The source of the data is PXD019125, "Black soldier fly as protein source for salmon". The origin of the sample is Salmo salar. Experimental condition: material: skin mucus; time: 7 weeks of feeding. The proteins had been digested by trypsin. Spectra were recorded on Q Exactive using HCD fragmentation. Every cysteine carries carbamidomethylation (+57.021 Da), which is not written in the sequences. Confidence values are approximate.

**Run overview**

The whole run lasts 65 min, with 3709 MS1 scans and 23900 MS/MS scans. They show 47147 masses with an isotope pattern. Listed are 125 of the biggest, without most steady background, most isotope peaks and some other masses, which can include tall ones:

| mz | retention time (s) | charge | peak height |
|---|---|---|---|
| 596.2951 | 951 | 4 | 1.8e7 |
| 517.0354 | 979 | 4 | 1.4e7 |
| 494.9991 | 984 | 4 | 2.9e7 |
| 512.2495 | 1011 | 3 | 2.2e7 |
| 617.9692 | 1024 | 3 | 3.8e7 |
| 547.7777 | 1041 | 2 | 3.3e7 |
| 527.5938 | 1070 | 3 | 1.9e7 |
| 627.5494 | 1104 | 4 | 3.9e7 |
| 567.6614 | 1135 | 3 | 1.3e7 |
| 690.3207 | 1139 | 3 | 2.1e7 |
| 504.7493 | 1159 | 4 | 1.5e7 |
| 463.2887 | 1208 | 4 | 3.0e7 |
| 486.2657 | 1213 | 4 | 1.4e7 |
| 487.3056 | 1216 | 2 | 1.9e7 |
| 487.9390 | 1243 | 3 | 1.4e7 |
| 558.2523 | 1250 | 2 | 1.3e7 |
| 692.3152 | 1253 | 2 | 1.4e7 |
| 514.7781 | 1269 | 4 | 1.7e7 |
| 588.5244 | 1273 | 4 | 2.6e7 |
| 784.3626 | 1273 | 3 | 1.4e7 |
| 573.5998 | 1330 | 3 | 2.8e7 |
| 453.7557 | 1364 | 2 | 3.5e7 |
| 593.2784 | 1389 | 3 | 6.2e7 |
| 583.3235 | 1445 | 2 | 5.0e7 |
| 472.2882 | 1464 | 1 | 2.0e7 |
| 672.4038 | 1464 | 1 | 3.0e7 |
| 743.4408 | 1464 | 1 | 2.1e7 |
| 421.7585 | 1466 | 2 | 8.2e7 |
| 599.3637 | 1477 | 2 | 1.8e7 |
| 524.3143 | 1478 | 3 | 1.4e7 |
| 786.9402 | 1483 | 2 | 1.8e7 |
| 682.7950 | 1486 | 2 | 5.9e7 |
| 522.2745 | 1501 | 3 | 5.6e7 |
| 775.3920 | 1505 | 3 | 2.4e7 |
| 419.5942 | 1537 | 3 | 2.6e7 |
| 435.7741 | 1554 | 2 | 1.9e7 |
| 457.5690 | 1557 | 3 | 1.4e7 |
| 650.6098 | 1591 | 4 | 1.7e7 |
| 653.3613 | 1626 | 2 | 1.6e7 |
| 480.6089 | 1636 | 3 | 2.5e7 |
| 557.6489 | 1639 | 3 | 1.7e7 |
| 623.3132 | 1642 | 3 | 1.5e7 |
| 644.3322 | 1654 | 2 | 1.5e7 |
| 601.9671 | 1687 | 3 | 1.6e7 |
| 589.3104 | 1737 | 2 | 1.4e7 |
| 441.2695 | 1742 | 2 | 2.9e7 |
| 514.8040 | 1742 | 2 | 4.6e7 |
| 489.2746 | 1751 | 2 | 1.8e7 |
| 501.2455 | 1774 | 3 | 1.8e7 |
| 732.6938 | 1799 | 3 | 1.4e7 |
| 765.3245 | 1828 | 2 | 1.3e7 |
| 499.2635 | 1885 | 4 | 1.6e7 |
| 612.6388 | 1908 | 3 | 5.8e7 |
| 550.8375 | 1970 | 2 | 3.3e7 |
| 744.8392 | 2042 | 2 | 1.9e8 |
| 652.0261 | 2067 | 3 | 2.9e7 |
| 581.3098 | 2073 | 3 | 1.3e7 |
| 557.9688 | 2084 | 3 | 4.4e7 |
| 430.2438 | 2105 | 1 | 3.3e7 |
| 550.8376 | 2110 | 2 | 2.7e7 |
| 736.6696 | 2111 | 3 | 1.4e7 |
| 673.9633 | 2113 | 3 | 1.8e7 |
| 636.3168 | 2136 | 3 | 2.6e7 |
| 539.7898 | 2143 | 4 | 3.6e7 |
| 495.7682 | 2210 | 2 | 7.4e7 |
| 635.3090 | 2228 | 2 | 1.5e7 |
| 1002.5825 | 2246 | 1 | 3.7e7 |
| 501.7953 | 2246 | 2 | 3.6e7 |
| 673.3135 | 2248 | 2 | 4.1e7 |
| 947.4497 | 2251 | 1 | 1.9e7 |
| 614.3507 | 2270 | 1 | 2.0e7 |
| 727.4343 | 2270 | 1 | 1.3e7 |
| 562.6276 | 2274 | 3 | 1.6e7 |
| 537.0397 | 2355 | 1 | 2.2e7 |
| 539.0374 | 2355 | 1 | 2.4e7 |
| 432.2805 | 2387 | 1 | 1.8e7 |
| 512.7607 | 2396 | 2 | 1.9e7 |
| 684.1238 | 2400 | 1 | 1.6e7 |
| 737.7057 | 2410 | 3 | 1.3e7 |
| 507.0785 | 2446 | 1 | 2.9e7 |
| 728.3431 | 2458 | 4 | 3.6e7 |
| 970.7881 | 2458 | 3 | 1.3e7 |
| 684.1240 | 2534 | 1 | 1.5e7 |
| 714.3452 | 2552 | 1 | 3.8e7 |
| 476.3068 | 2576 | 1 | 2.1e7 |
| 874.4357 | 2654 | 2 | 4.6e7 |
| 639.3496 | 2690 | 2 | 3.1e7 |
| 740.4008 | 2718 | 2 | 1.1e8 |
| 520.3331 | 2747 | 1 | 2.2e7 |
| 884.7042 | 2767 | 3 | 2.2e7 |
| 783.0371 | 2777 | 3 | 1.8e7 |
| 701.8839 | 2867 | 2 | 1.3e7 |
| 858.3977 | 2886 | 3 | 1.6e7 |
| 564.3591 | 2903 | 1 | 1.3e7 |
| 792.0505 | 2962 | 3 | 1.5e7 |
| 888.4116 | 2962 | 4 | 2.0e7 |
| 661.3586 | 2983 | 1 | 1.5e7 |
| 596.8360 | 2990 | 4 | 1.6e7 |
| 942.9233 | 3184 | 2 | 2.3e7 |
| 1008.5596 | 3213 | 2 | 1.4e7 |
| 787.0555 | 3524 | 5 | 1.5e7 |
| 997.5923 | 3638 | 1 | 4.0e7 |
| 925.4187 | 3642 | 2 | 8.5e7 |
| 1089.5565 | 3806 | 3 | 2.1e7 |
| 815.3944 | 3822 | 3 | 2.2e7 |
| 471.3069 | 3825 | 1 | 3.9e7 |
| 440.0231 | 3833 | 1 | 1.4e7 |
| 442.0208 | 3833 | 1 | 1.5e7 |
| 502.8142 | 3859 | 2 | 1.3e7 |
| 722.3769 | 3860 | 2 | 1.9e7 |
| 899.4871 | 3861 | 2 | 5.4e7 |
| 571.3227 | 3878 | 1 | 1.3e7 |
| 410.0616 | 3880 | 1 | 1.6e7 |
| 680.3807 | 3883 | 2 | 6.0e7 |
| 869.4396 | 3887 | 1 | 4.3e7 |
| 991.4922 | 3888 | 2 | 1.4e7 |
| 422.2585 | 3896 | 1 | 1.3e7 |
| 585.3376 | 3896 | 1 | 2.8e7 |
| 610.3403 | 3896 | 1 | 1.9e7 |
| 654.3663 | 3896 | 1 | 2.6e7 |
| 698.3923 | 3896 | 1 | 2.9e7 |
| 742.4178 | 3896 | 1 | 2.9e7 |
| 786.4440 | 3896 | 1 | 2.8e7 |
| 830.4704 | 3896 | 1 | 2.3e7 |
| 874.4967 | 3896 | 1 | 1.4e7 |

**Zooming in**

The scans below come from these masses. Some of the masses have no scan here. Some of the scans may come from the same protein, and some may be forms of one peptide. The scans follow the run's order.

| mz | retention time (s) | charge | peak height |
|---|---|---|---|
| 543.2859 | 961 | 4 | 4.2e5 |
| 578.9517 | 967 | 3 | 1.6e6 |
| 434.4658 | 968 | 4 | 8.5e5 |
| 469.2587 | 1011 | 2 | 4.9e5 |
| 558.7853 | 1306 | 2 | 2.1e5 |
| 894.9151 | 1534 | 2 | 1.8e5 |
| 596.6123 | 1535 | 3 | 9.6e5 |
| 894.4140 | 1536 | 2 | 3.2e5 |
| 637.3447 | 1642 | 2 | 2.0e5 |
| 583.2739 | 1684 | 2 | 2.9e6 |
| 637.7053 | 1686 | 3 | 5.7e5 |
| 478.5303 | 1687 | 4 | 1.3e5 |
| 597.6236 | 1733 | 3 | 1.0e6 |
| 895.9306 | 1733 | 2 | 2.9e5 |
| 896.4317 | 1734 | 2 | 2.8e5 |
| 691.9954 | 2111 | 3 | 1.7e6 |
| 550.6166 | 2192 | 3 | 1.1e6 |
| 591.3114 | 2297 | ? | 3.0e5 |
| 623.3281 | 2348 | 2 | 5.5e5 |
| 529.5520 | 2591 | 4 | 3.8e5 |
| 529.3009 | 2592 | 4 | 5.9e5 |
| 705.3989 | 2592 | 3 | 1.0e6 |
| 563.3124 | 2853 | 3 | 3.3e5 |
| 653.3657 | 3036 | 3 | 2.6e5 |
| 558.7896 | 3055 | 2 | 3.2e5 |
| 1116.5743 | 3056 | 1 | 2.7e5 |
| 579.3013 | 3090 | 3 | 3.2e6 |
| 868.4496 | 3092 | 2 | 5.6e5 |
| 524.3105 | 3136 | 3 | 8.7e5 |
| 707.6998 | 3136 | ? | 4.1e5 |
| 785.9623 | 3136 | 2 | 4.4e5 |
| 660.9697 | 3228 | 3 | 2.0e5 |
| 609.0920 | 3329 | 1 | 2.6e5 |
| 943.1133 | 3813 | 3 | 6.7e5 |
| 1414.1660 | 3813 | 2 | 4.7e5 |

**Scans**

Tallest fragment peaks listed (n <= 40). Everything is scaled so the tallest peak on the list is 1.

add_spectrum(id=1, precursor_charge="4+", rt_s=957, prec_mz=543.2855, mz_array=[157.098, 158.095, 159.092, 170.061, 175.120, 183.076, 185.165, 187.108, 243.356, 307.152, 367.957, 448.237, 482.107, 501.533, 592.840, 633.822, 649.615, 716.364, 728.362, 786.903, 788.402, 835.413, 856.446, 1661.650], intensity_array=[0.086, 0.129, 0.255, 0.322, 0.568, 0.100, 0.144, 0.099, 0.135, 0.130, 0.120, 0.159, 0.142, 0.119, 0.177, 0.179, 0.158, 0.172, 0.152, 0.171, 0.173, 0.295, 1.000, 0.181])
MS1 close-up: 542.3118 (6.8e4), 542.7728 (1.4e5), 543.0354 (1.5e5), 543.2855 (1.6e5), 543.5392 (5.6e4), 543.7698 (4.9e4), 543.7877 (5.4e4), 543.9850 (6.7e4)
Peak identities: none
ID: none found

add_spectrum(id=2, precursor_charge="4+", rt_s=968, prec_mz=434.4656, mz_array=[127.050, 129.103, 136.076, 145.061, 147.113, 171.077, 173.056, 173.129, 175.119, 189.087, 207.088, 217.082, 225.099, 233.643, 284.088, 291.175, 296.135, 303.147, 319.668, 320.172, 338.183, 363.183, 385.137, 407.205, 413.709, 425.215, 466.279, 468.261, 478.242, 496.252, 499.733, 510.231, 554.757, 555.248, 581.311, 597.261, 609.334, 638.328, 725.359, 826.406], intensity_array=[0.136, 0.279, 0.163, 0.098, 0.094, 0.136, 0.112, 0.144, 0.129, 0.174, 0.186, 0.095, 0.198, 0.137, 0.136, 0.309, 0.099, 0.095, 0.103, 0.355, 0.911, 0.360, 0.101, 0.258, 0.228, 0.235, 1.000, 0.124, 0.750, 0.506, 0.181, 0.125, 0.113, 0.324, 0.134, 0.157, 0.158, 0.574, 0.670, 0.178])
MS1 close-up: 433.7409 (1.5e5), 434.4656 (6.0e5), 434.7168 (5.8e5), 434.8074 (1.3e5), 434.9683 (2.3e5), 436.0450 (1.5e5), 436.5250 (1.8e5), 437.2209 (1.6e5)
Peak identities: y1 = 147.113, y3 = 466.279, y3²⁺ = 233.643, y4 = 581.311, y5 = 638.328, y5²⁺ = 319.668, y6 = 725.359, y6²⁺ = 363.183, y7 = 826.406, y7²⁺ = 413.709, y9²⁺ = 499.733, b3 = 338.183, b4 = 425.215, b5 = 496.252, b6 = 609.334, y1-H2O = 129.103, y10-H2O²⁺ = 554.757, y10-NH3²⁺ = 555.248, b3-H2O = 320.172, b4-H2O = 407.205, b5-H2O = 478.242, a2 = 173.129, a5 = 468.261, internal SG-H2O = 127.050, internal SG = 145.061, internal TS-H2O = 171.077, internal GD = 173.056, internal TS = 189.087, internal HS-H2O = 207.088, internal DT = 217.082, internal HS = 225.099, internal HSA = 296.135, imm Y = 136.076
ID: SLHSAIQGDTSGDYRK - firm, 98%
Protein: a variant or close relative of Annexin (LOC123739485, A0ABM3EFF0)

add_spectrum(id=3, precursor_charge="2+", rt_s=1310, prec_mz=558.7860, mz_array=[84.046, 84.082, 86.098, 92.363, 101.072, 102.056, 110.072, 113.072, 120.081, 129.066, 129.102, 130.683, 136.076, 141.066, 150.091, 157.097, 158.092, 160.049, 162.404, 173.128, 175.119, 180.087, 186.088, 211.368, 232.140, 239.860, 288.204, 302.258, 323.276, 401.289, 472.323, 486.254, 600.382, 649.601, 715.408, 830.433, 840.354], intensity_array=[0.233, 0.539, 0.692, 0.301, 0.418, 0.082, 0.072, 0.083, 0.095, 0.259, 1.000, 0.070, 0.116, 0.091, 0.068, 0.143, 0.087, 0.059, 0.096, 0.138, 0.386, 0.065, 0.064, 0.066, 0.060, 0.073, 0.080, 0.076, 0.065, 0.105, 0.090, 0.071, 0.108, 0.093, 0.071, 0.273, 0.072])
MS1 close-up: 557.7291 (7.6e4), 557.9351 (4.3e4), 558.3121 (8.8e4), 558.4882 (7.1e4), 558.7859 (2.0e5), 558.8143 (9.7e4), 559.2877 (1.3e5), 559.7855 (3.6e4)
Peak identities: y1 = 175.119, y2 = 288.204, y3 = 401.289, y4 = 472.323, y5 = 600.382, y6 = 715.408, y7 = 830.433, b2 = 129.066, b3 = 186.088, a2 = 101.072, a3 = 158.092, imm Q-NH3 = 84.046, imm L/I = 86.098
ID: GAGTDDQALIR - firm, 99%
Protein: Annexin (LOC123739485, A0ABM3EFF0)

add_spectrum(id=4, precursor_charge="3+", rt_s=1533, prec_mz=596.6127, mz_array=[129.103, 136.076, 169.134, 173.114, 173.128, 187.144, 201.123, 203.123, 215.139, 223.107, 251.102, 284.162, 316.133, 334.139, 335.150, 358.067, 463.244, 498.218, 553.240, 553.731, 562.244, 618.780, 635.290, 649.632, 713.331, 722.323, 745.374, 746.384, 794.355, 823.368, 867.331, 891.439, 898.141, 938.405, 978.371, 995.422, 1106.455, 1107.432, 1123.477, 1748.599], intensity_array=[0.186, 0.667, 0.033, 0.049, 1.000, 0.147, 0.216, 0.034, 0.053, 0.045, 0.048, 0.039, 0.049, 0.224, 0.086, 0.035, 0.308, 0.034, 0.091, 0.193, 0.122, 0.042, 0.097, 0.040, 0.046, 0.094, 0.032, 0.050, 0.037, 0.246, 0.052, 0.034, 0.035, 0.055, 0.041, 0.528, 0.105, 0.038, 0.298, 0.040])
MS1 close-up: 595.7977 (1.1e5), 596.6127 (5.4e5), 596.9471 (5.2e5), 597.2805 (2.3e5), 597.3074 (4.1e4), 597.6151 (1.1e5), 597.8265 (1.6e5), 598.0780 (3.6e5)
Peak identities: y3 = 463.244, y5 = 635.290, y6 = 722.323, y7 = 823.368, y8 = 938.405, y9 = 995.422, y9²⁺ = 498.218, y10 = 1123.477, y10²⁺ = 562.244, y11²⁺ = 618.780, y14²⁺ = 794.355, b2 = 201.123, y1-H2O = 129.103, y10-NH3 = 1106.455, y10-H2O²⁺ = 553.240, y10-NH3²⁺ = 553.731, a2 = 173.128, internal TI-CO = 187.144, internal TI = 215.139, internal YS-CO = 223.107, internal YS = 251.102, imm Y = 136.076
ID: SLYSTIQGDTSGDCRK - firm, 99%
Protein: Annexin (LOC123739485, A0ABM3EFF0)

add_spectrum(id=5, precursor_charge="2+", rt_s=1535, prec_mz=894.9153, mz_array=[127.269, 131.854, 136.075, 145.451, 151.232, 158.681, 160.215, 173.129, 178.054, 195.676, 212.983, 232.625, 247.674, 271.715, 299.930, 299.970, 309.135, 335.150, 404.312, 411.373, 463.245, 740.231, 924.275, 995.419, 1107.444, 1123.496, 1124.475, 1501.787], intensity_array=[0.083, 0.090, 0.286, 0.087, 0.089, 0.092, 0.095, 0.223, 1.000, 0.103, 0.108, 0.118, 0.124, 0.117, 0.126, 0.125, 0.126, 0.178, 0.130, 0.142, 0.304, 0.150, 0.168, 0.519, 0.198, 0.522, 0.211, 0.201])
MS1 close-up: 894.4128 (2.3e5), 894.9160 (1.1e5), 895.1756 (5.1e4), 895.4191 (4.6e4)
Peak identities: y3 = 463.245, y9 = 995.419, y10 = 1123.496, a2 = 173.129, imm Y = 136.075
ID: SLYSTIQGDTSGDCRK isolated at M+1 - tentative, 60%; alternatively something unlisted - tentative, 40%
Protein: Annexin (LOC123739485, A0ABM3EFF0), if the peptide is right

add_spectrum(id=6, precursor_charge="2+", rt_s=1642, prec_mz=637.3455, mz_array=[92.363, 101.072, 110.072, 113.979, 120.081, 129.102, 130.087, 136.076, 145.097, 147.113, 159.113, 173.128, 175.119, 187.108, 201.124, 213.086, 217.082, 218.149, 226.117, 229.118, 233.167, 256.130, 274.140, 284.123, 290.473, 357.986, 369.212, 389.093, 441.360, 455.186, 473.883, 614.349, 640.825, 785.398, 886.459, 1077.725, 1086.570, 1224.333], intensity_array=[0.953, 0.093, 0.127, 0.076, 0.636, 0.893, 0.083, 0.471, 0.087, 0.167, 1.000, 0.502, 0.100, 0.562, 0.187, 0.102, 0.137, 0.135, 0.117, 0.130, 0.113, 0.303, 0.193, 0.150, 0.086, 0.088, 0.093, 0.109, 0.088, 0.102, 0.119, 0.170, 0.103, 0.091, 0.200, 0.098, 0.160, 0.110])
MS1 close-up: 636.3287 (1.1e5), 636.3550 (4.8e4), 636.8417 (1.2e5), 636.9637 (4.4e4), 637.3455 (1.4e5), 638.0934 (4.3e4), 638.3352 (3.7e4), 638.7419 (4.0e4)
Peak identities: y1 = 147.113, y2 = 218.149, y6 = 614.349, y9 = 886.459, y11 = 1086.570, b2 = 187.108, b3 = 274.140, y1-H2O = 129.102, y1-NH3 = 130.087, y2-NH3 = 201.124, b3-H2O = 256.130, b4-H2O = 369.212, a2 = 159.113, internal PDA = 284.123
ID: SVSLTGNPDAIAK isolated at M+1 - firm, 99%
Protein: Far upstream element-binding protein 2 isoform X1 (LOC106592110, A0A1S3QFY3)

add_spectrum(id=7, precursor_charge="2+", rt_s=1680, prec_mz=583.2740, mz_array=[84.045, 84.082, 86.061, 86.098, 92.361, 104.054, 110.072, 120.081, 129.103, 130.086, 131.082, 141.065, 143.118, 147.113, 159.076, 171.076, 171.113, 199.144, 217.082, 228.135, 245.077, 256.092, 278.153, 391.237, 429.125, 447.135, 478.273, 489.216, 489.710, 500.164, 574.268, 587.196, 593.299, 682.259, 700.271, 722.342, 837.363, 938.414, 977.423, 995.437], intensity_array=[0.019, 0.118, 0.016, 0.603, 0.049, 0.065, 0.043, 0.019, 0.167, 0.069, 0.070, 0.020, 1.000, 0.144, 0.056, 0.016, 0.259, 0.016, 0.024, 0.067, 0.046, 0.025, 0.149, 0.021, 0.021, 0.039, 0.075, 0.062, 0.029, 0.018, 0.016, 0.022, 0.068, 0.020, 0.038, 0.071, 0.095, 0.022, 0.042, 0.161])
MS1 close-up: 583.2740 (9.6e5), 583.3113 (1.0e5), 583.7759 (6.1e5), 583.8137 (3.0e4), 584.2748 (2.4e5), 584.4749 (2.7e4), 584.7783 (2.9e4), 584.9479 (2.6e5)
Peak identities: y1 = 147.113, y2 = 278.153, y3 = 391.237, y4 = 478.273, y5 = 593.299, y6 = 722.342, y7 = 837.363, y8 = 938.414, y9 = 995.437, b2 = 171.113, b3 = 228.135, y1-H2O = 129.103, y1-NH3 = 130.086, y9-H2O = 977.423, y9-H2O²⁺ = 489.216, y9-NH3²⁺ = 489.710, a2 = 143.118, parent-H2O²⁺ = 574.268, internal GT-CO = 131.082, internal GT-H2O = 141.065, internal GT = 159.076, internal TD = 217.082, internal DE = 245.077, internal DEDS = 447.135, imm E-H2O = 84.045, imm K-NH3 = 84.082, imm L/I = 86.098, imm M = 104.054
ID: GLGTDEDSIMK - firm, 99%
Protein: Annexin (LOC123739485, A0ABM3EFF0)

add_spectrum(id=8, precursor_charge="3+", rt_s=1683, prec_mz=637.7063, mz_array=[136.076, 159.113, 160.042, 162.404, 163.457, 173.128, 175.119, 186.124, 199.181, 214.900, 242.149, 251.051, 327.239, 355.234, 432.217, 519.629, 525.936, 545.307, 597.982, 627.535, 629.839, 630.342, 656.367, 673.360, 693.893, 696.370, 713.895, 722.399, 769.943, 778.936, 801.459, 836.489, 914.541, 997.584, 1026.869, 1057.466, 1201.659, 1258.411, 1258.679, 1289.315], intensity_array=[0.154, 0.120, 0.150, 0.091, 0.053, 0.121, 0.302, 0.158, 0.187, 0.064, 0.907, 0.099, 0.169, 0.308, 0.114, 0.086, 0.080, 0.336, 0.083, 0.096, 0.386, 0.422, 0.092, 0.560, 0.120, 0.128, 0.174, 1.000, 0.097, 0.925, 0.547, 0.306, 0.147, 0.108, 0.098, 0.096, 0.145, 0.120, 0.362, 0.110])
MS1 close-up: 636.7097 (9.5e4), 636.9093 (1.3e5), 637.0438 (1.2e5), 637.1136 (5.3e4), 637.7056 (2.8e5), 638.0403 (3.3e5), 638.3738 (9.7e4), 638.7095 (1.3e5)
Peak identities: y1 = 175.119, y3 = 432.217, y4 = 545.307, y5 = 673.360, y6 = 801.459, y7 = 914.541, y10 = 1201.659, y11 = 1258.679, y11²⁺ = 629.839, y12²⁺ = 693.893, y13²⁺ = 722.399, y14²⁺ = 778.936, b3 = 242.149, b4 = 355.234, b11 = 997.584, y13-NH3²⁺ = 713.895, y14-H2O²⁺ = 769.943, a4 = 327.239, internal GK = 186.124, y11²⁺+i = 630.342
ID: AGLIIGKGGETIKQLQER - firm, 99%
Protein: Far upstream element-binding protein 2 isoform X1 (LOC106592110, A0A1S3QFY3)

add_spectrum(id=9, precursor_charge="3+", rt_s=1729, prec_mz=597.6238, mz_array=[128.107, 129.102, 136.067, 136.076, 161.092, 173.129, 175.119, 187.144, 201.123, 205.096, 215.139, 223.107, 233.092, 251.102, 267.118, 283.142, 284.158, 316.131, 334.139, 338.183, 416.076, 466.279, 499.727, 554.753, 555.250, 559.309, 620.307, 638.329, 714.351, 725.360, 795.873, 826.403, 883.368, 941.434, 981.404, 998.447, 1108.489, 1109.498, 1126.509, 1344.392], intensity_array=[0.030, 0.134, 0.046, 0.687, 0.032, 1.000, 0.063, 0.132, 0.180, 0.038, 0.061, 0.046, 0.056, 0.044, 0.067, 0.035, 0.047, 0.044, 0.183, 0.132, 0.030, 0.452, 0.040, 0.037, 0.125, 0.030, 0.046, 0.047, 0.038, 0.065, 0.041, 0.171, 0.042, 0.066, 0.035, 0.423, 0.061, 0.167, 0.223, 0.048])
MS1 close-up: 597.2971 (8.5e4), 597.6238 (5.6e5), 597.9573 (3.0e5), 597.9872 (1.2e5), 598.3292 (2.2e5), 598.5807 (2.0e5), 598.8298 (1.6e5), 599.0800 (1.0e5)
Peak identities: y3 = 466.279, y5 = 638.329, y6 = 725.360, y7 = 826.403, y8 = 941.434, y9 = 998.447, y9²⁺ = 499.727, y10 = 1126.509, y11²⁺ = 620.307, y13²⁺ = 714.351, y14²⁺ = 795.873, b2 = 201.123, y1-H2O = 129.102, y10-H2O = 1108.489, y10-NH3 = 1109.498, y10-H2O²⁺ = 554.753, y10-NH3²⁺ = 555.250, a2 = 173.129, internal TI-CO = 187.144, internal TI = 215.139, internal YS-CO = 223.107, internal YS-H2O = 233.092, internal YS = 251.102, imm Y = 136.076
ID: SLYSTIQGDTSGDYRK - firm, 99%
Protein: a variant or close relative of Annexin (LOC123739485, A0ABM3EFF0)

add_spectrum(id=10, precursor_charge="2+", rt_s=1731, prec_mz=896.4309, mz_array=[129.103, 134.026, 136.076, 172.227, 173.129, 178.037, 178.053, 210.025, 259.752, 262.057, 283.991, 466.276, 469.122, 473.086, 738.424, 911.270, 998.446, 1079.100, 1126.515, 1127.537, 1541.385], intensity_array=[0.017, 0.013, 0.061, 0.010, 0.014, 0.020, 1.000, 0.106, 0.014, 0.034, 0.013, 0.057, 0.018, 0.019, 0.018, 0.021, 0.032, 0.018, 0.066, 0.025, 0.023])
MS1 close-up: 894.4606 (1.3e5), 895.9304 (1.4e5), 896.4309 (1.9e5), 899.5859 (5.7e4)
Peak identities: y3 = 466.276, y9 = 998.446, y10 = 1126.515, y1-H2O = 129.103, a2 = 173.129, imm Y = 136.076
ID: SLYSTIQGDTSGDYRK isolated at M+1 - tentative, 60%; alternatively something unlisted - tentative, 40%
Protein: a variant or close relative of Annexin (LOC123739485, A0ABM3EFF0), if the peptide is right

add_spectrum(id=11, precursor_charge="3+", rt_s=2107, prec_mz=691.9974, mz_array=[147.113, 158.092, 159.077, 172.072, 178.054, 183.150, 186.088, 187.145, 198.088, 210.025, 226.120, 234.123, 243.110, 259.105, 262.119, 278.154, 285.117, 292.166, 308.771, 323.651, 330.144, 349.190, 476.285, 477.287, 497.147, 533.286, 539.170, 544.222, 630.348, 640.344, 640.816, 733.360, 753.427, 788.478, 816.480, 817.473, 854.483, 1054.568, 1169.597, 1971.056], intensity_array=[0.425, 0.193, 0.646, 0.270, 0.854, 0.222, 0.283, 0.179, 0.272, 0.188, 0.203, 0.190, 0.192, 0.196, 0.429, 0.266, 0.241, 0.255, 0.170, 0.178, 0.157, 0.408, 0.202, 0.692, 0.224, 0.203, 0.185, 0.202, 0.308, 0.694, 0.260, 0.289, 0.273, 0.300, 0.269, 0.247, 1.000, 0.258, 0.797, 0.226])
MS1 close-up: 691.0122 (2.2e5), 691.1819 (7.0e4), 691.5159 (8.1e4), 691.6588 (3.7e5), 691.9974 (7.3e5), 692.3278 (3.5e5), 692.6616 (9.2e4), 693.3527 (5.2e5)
Peak identities: y1 = 147.113, y2 = 278.154, y3 = 349.190, y4 = 477.287, y5 = 640.344, y6 = 753.427, y7 = 854.483, y9 = 1054.568, y10 = 1169.597, b2 = 159.077, b4 = 330.144, y11-NH3²⁺ = 640.816, y13-NH3²⁺ = 733.360, b3-H2O = 198.088, internal NA-CO = 158.092, internal GN = 172.072, internal NA = 186.088, internal NF-CO = 234.123, internal NQ = 243.110, internal SGN = 259.105, internal NF = 262.119, internal YK = 292.166, internal LYKA = 476.285
ID: ASGNFNANQDAETLYKAMK isolated at M+1 - firm, 98%
Protein: Annexin (LOC123739485, A0ABM3EFF0)

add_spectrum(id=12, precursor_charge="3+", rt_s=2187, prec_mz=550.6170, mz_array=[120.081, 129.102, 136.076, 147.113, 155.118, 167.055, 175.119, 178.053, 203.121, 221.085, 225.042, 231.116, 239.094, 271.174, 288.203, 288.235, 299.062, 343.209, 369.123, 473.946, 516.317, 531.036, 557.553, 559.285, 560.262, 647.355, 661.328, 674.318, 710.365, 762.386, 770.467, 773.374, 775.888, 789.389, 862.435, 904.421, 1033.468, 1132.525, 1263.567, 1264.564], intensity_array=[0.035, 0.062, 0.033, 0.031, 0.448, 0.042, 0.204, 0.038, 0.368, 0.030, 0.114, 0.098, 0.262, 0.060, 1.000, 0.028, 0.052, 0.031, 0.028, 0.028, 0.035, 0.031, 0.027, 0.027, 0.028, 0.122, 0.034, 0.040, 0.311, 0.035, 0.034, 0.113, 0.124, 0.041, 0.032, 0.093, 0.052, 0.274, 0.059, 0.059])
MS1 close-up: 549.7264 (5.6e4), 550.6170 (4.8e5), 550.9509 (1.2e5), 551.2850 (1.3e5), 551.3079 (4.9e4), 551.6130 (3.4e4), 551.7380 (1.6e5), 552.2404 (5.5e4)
Peak identities: y1 = 175.119, y2 = 288.203, y4 = 516.317, y5 = 647.355, y6 = 762.386, y12²⁺ = 710.365, y13²⁺ = 775.888, b2 = 231.116, b7 = 789.389, y2-NH3 = 271.174, a2 = 203.121, internal VSR = 343.209
ID: VMVSRSEVDMLDIR - firm, 99%
Protein: Annexin (LOC123739485, A0ABM3EFF0)

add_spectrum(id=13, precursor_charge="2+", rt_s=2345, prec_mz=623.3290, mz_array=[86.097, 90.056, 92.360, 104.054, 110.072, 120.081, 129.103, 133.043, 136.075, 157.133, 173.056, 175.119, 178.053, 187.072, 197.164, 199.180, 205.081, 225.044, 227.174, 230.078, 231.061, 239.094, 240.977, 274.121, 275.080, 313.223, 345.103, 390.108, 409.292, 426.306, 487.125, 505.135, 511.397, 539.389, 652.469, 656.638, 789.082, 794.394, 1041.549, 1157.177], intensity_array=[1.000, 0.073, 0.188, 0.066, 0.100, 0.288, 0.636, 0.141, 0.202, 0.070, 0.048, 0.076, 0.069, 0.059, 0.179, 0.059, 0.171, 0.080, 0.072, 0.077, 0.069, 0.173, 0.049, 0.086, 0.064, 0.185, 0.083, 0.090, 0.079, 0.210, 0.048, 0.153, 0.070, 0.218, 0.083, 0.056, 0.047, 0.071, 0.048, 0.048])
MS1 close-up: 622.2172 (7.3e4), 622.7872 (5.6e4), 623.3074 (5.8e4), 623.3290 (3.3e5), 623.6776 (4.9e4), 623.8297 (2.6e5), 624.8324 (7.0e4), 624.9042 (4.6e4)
Peak identities: y1 = 90.056, y2 = 205.081, b3 = 313.223, b4 = 426.306, b5 = 539.389, b6 = 652.469, y2-H2O = 187.072, a5 = 511.397, internal GGD = 230.078, internal CGG = 275.080, internal GGDD = 345.103, internal CGGD = 390.108, imm L/I = 86.097, imm C(cam) = 133.043
ID: KALLLLCGGDDA - firm, 99%
Protein: Annexin (LOC123739485, A0ABM3EFF0)

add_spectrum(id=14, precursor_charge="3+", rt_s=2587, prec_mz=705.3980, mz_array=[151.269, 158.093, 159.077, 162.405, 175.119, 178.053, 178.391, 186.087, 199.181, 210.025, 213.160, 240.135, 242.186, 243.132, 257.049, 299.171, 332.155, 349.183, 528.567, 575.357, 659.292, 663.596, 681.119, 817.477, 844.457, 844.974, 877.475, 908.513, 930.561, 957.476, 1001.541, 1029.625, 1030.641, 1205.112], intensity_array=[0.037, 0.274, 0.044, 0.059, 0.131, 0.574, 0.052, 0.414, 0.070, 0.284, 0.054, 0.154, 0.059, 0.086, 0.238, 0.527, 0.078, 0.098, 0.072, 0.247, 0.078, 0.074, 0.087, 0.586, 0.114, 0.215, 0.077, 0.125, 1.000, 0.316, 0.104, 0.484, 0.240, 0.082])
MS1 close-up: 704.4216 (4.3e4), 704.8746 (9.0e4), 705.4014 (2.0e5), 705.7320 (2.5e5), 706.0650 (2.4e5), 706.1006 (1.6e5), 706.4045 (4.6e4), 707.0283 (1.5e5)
Peak identities: y1 = 175.119, y3 = 349.183, y5 = 575.357, y7 = 817.477, y8 = 930.561, y9 = 1029.625, y16²⁺ = 844.457, y17²⁺ = 908.513, b2 = 186.087, b3 = 299.171, y3-NH3 = 332.155, a2 = 158.093, internal GT = 159.077, internal VL = 213.160, internal IK = 242.186, internal IE = 243.132
ID: NAIKGAGTDEKVLIEILSSR - firm, 99%
Protein: Annexin (LOC123739485, A0ABM3EFF0)

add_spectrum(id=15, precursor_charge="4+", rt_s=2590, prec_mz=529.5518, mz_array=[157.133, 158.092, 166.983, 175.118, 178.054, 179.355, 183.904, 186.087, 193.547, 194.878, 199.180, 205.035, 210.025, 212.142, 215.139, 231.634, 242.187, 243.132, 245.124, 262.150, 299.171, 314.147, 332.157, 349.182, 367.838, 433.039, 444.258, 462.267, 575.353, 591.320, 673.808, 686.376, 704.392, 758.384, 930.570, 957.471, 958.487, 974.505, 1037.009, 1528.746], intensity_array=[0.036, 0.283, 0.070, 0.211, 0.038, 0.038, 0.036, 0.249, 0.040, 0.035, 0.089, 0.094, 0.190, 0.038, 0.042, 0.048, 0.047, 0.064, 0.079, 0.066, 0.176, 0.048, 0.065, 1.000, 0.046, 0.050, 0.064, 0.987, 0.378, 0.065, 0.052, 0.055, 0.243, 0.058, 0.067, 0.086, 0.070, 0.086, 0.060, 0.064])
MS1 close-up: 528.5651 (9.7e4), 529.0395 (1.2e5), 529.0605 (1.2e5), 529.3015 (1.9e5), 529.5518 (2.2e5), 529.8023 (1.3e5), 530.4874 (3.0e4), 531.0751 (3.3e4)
Peak identities: y1 = 175.118, y2 = 262.150, y3 = 349.182, y4 = 462.267, y4²⁺ = 231.634, y5 = 575.353, y6 = 704.392, y8 = 930.570, b2 = 186.087, b3 = 299.171, b10 = 957.471, y2-NH3 = 245.124, y3-NH3 = 332.157, y4-H2O = 444.258, y6-H2O = 686.376, a2 = 158.092, internal IE-CO = 215.139, internal IK = 242.187, internal IE = 243.132
ID: NAIKGAGTDEKVLIEILSSR isolated at M+1 - firm, 99%
Protein: Annexin (LOC123739485, A0ABM3EFF0)

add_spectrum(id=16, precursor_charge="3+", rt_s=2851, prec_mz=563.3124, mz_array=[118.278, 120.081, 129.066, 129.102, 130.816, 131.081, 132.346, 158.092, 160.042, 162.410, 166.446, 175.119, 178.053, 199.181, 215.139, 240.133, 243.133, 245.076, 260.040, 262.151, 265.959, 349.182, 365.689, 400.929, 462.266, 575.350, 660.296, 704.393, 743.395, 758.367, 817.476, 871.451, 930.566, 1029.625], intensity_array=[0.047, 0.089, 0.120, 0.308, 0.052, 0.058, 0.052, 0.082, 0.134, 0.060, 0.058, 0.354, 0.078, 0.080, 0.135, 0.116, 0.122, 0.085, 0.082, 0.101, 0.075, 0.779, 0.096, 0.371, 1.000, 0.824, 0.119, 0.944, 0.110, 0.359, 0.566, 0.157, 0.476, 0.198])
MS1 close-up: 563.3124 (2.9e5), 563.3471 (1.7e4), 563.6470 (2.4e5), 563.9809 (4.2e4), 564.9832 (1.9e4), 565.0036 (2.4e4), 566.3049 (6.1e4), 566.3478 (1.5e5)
Against scan 14, this peptide measures about 426.26 Da lighter. Recurring here: scan 14's y1, y3, y5, y7, y8 and y9.
Peak identities: y1 = 175.119, y2 = 262.151, y3 = 349.182, y4 = 462.266, y5 = 575.350, y6 = 704.393, y7 = 817.476, y8 = 930.566, y9 = 1029.625, b2 = 129.066, b8 = 758.367, b9 = 871.451, a3 = 158.092, internal IE-CO = 215.139, internal IE = 243.133, internal DE = 245.076
ID: GAGTDEKVLIEILSSR - firm, 99%
Protein: Annexin (LOC123739485, A0ABM3EFF0)

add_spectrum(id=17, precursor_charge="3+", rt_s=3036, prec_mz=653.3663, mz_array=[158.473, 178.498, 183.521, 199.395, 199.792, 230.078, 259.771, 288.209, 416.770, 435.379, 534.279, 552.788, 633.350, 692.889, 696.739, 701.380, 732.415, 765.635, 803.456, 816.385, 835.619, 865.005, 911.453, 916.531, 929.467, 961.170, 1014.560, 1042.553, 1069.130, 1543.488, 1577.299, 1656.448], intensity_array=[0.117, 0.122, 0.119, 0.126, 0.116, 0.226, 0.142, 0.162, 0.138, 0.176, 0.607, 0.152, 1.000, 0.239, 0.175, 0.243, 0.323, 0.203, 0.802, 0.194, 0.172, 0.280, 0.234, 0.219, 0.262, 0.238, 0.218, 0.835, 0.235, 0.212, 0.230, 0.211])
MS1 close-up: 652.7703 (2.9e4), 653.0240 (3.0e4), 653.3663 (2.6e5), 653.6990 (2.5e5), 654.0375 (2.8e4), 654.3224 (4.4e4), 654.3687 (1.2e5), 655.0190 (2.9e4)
Peak identities: y4 = 534.279, y5 = 633.350, y6 = 732.415, y7 = 803.456, y8 = 916.531, b8 = 816.385, b9 = 929.467, b10 = 1042.553, b9-H2O = 911.453, a10 = 1014.560
ID: ETSGGLRDLLLAVVKCAR - good, 90%
Protein: Annexin (LOC123739485, A0ABM3EFF0)

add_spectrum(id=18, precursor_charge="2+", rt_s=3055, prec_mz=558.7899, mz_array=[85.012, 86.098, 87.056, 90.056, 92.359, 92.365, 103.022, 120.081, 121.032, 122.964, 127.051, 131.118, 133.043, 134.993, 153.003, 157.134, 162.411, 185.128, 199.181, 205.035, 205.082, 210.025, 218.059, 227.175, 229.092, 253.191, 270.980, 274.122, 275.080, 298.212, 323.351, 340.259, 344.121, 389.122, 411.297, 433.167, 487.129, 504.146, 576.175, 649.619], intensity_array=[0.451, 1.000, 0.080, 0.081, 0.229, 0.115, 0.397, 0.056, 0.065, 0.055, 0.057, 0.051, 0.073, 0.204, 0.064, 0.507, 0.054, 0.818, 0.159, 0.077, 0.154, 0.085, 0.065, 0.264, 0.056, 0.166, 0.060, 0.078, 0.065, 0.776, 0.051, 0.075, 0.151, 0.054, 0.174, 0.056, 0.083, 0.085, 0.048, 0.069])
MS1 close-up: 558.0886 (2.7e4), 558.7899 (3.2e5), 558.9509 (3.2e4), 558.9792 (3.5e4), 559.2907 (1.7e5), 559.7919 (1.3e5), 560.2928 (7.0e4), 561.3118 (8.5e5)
Peak identities: y1 = 90.056, y2 = 205.082, y5 = 433.167, b2 = 185.128, b3 = 298.212, b4 = 411.297, y6-NH3 = 576.175, a2 = 157.134, internal LL-CO = 199.181, internal CG = 218.059, internal LL = 227.175, internal GGN = 229.092, internal LC = 274.122, internal CGG = 275.080, internal LLL = 340.259, internal GGND = 344.121, internal CGGN = 389.122, imm L/I = 86.098, imm N = 87.056, imm C(cam) = 133.043
ID: ALLLLCGGNDA - firm, 99%
Protein: a variant or close relative of Annexin (LOC123739485, A0ABM3EFF0)

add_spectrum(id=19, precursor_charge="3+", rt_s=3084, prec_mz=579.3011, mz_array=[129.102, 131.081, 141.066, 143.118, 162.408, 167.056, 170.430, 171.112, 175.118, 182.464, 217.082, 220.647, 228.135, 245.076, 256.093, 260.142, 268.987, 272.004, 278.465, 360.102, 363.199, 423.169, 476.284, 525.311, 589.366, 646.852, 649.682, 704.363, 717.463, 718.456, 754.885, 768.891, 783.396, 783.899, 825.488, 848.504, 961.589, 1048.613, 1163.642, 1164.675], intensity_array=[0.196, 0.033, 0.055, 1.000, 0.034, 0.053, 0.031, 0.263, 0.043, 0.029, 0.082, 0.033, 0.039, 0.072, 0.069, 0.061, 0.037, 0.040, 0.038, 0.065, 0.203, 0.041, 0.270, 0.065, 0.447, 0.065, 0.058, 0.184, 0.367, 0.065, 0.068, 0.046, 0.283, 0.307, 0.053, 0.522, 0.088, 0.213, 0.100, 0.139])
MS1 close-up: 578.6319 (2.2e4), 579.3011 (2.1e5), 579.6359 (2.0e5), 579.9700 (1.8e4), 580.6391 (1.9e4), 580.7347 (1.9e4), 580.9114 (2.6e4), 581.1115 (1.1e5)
Compared with scan 7, the neutral mass is about 570.35 Da heavier. Shared peaks include scan 7's b2 and b3. Shifted by that mass: that scan's y1 to 717.463 (y6 here), y2 to 848.504 (y7 here), y3 to 961.589 (y8 here), y4 to 1048.613 (y9 here), y5 to 1163.642 (y10 here).
Peak identities: y1 = 175.118, y3 = 363.199, y4 = 476.284, y5 = 589.366, y6 = 717.463, y7 = 848.504, y8 = 961.589, y9 = 1048.613, y10 = 1163.642, y11²⁺ = 646.852, y12²⁺ = 704.363, y13²⁺ = 754.885, y14²⁺ = 783.396, b2 = 171.112, b3 = 228.135, a2 = 143.118, internal TD = 217.082, internal DE = 245.076, internal MK = 260.142, internal DED = 360.102, y14²⁺+i = 783.899
ID: GLGTDEDSIMKLLTSR - firm, 99%
Protein: Annexin (LOC123739485, A0ABM3EFF0)

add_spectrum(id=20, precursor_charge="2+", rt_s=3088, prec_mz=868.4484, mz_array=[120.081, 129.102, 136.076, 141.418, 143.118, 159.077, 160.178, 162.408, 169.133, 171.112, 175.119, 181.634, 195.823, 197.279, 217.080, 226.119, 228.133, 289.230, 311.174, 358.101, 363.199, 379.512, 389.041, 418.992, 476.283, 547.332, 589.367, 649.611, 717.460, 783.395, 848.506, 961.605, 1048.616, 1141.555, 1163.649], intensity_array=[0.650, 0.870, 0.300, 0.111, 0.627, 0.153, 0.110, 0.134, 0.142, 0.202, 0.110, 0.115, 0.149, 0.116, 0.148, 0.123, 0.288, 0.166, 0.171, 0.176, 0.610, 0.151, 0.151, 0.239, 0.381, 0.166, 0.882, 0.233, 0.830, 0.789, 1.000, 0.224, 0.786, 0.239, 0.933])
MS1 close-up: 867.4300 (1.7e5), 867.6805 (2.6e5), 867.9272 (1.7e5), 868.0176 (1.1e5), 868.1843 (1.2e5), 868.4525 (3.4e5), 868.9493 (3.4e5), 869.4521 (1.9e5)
The same neutral mass as scan 19, in a different charge state and at about the same time. Recurring here: that scan's y3, y4, y5, y6, y7, y9, y10 and y14²⁺.
Peak identities: y1 = 175.119, y3 = 363.199, y4 = 476.283, y5 = 589.367, y6 = 717.460, y7 = 848.506, y9 = 1048.616, y10 = 1163.649, y14²⁺ = 783.395, b2 = 171.112, b3 = 228.133, b4-H2O = 311.174, a2 = 143.118, internal GT = 159.077, internal TD = 217.080
ID: GLGTDEDSIMKLLTSR - firm, 99%
Protein: Annexin (LOC123739485, A0ABM3EFF0)

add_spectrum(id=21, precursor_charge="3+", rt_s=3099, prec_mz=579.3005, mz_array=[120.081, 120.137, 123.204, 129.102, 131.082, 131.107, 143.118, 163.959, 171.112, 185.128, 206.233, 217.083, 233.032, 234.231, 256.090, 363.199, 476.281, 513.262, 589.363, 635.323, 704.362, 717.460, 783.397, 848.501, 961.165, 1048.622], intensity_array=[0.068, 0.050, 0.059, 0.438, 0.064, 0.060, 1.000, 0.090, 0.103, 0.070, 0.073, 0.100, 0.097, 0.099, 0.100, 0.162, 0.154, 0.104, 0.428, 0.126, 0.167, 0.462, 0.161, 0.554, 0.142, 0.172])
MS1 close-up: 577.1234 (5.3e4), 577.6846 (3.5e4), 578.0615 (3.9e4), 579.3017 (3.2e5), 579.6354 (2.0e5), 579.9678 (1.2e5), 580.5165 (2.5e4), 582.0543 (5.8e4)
The same precursor as scan 19 and at about the same time. Recurring here: that scan's y3, y4, y5, y6, y7, y9, y12²⁺ and y14²⁺.
Peak identities: y3 = 363.199, y4 = 476.281, y5 = 589.363, y6 = 717.460, y7 = 848.501, y9 = 1048.622, y12²⁺ = 704.362, y14²⁺ = 783.397, b2 = 171.112, a2 = 143.118, internal TD = 217.083
ID: GLGTDEDSIMKLLTSR - firm, 99%
Protein: Annexin (LOC123739485, A0ABM3EFF0)

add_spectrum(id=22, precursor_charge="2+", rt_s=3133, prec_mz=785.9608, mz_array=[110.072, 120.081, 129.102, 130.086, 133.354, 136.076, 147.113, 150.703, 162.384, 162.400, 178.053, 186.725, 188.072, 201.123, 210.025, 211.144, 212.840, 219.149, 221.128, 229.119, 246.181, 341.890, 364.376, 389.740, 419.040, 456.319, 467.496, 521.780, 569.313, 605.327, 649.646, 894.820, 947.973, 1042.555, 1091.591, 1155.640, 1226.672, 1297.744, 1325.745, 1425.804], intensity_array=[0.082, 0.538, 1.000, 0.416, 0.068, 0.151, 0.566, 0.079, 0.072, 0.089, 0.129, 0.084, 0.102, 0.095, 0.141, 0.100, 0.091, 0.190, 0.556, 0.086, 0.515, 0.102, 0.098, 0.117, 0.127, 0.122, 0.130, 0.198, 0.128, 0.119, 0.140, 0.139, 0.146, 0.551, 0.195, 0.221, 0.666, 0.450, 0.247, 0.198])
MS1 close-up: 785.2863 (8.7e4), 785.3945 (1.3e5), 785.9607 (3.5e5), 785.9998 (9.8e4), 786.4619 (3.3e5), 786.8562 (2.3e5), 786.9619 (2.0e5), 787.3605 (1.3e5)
Relative to scan 17, the neutral mass is about 387.17 Da lighter. Recurring here: scan 17's b10. Shifted by that mass: that scan's y4 to 147.113 (y1 here), y5 to 246.181 (y2 here).
Peak identities: y1 = 147.113, y2 = 246.181, b10 = 1042.555, b10²⁺ = 521.780, b11 = 1155.640, b12 = 1226.672, b13 = 1325.745, y1-H2O = 129.102, y1-NH3 = 130.086, b11-H2O²⁺ = 569.313, b12-NH3²⁺ = 605.327, a13 = 1297.744
ID: ETSGGLRDLLLAVVK - good, 90%
Protein: Annexin (LOC123739485, A0ABM3EFF0)

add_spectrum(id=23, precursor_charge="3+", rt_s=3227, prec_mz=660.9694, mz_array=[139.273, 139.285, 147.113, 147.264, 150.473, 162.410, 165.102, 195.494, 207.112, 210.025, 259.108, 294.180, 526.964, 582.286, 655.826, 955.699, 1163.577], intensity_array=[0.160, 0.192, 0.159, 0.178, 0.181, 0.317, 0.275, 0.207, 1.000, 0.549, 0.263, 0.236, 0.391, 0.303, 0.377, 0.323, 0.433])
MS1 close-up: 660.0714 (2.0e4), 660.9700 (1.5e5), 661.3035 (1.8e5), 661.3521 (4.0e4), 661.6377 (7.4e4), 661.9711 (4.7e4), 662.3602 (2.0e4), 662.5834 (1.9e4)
Peak identities: y1 = 147.113, y2 = 294.180, y10 = 1163.577, y10²⁺ = 582.286, y11²⁺ = 655.826, b2-H2O = 259.108
ID: [Acetyl]-SFCSFFGGEVFKDHFK - good, 90%
Protein: Methionine-R-sulfoxide reductase B1-A-like (LOC106606701, A0A1S3S2I6)

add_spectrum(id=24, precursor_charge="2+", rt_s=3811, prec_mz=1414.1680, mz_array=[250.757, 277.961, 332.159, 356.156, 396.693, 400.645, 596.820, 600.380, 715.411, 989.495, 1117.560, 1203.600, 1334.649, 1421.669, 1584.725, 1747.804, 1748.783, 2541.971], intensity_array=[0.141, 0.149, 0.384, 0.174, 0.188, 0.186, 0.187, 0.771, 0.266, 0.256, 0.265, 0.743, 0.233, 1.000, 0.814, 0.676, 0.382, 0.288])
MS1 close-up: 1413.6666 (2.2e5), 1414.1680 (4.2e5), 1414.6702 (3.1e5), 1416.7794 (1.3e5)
Peak identities: y5 = 600.380, y6 = 715.411, y12 = 1203.600, y13 = 1334.649, y14 = 1421.669, y15 = 1584.725, y16 = 1747.804, internal PAY = 332.159
ID: SVPAYFAETLYYSMSGAGTDDQALIR isolated at M+1 - good, 90%
Protein: Annexin (LOC123739485, A0ABM3EFF0)

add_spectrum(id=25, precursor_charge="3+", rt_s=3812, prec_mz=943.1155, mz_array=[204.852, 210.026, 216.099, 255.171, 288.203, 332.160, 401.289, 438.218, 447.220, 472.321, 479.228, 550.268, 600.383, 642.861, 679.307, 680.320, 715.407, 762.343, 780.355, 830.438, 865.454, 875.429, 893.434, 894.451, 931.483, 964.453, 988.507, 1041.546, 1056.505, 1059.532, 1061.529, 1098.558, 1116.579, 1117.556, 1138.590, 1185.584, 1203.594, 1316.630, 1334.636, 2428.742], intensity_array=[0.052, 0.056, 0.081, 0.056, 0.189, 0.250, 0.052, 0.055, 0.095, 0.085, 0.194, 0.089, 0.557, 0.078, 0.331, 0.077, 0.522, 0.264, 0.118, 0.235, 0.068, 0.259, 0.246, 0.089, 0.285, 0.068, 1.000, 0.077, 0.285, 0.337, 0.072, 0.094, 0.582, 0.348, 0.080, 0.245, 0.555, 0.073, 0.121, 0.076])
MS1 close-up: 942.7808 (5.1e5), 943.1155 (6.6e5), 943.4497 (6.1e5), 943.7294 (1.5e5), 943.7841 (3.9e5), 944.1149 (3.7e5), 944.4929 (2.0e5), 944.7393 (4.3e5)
Peak identities: y2 = 288.203, y3 = 401.289, y4 = 472.321, y5 = 600.383, y6 = 715.407, y7 = 830.438, y8 = 931.483, y9 = 988.507, y10 = 1059.532, y12 = 1203.594, y13 = 1334.636, y10-H2O = 1041.546, y11-H2O = 1098.558, y11-NH3²⁺ = 550.268, y12-H2O = 1185.584, y13-H2O = 1316.630, b10-H2O = 1061.529, internal SGA = 216.099, internal PAY = 332.160, internal PAYF = 479.228, internal PAYFAE = 679.307
ID: SVPAYFAETLYYSMSGAGTDDQALIR isolated at M+1 - good, 90%
Protein: Annexin (LOC123739485, A0ABM3EFF0)

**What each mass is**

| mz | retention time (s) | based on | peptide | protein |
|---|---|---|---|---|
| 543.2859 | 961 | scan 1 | unlabelled | - |
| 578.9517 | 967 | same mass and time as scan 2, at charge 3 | SLHSAIQGDTSGDYRK | a variant or close relative of Annexin (A0ABM3EFF0) |
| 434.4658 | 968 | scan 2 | SLHSAIQGDTSGDYRK | a variant or close relative of Annexin (A0ABM3EFF0) |
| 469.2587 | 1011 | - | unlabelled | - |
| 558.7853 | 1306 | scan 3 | GAGTDDQALIR | Annexin (A0ABM3EFF0) |
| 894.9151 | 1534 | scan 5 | SLYSTIQGDTSGDCRK isolated at M+1 (uncertain) | Annexin (A0ABM3EFF0), if the peptide is right |
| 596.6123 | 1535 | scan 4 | SLYSTIQGDTSGDCRK | Annexin (A0ABM3EFF0) |
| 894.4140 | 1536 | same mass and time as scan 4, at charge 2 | SLYSTIQGDTSGDCRK | Annexin (A0ABM3EFF0) |
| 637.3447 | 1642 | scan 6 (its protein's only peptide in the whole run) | SVSLTGNPDAIAK isolated at M+1 | Far upstream element-binding protein 2 isoform X1 (A0A1S3QFY3) (rests on one peptide) |
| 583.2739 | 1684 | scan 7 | GLGTDEDSIMK | Annexin (A0ABM3EFF0) |
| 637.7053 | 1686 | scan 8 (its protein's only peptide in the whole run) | AGLIIGKGGETIKQLQER | Far upstream element-binding protein 2 isoform X1 (A0A1S3QFY3) (rests on one peptide) |
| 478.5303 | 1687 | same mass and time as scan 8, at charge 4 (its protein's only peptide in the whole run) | AGLIIGKGGETIKQLQER | Far upstream element-binding protein 2 isoform X1 (A0A1S3QFY3) (rests on one peptide) |
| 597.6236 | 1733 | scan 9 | SLYSTIQGDTSGDYRK | a variant or close relative of Annexin (A0ABM3EFF0) |
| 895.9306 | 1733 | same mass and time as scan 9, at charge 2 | SLYSTIQGDTSGDYRK | a variant or close relative of Annexin (A0ABM3EFF0) |
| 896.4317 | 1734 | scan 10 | SLYSTIQGDTSGDYRK isolated at M+1 (uncertain) | a variant or close relative of Annexin (A0ABM3EFF0), if the peptide is right |
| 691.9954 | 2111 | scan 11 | ASGNFNANQDAETLYKAMK isolated at M+1 | Annexin (A0ABM3EFF0) |
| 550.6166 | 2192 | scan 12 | VMVSRSEVDMLDIR | Annexin (A0ABM3EFF0) |
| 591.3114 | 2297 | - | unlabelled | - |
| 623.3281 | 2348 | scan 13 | KALLLLCGGDDA | Annexin (A0ABM3EFF0) |
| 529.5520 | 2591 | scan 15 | NAIKGAGTDEKVLIEILSSR isolated at M+1 | Annexin (A0ABM3EFF0) |
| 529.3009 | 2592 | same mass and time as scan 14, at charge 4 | NAIKGAGTDEKVLIEILSSR | Annexin (A0ABM3EFF0) |
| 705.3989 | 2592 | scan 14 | NAIKGAGTDEKVLIEILSSR | Annexin (A0ABM3EFF0) |
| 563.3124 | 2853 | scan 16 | GAGTDEKVLIEILSSR | Annexin (A0ABM3EFF0) |
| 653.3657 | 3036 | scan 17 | ETSGGLRDLLLAVVKCAR | Annexin (A0ABM3EFF0) |
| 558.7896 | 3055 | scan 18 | ALLLLCGGNDA | a variant or close relative of Annexin (A0ABM3EFF0) |
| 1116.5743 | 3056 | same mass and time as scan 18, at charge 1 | ALLLLCGGNDA | a variant or close relative of Annexin (A0ABM3EFF0) |
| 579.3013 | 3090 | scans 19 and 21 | GLGTDEDSIMKLLTSR | Annexin (A0ABM3EFF0) |
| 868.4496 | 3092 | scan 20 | GLGTDEDSIMKLLTSR | Annexin (A0ABM3EFF0) |
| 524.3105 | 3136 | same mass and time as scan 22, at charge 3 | ETSGGLRDLLLAVVK | Annexin (A0ABM3EFF0) |
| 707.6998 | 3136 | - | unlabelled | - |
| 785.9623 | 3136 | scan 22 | ETSGGLRDLLLAVVK | Annexin (A0ABM3EFF0) |
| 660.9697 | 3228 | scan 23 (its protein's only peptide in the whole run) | [Acetyl]-SFCSFFGGEVFKDHFK | Methionine-R-sulfoxide reductase B1-A-like (A0A1S3S2I6) (rests on one peptide) |
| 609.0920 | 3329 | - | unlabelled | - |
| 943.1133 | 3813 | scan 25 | SVPAYFAETLYYSMSGAGTDDQALIR isolated at M+1 | Annexin (A0ABM3EFF0) |
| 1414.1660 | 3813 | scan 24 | SVPAYFAETLYYSMSGAGTDDQALIR isolated at M+1 | Annexin (A0ABM3EFF0) |

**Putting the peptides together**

- Scans 2, 3, 4, 7, 9, 11, 12, 13, 14, 15, 16, 17, 18, 19, 20, 21, 22, 24 and 25: 15 peptides of Annexin (LOC123739485, A0ABM3EFF0) or of its close relatives. Scans 5 and 10 may belong here too.
- Scans 6 and 8: 2 peptides of Far upstream element-binding protein 2 isoform X1 (LOC106592110, A0A1S3QFY3). These scans cover residues 152-164 and 205-222 of its 676 residues.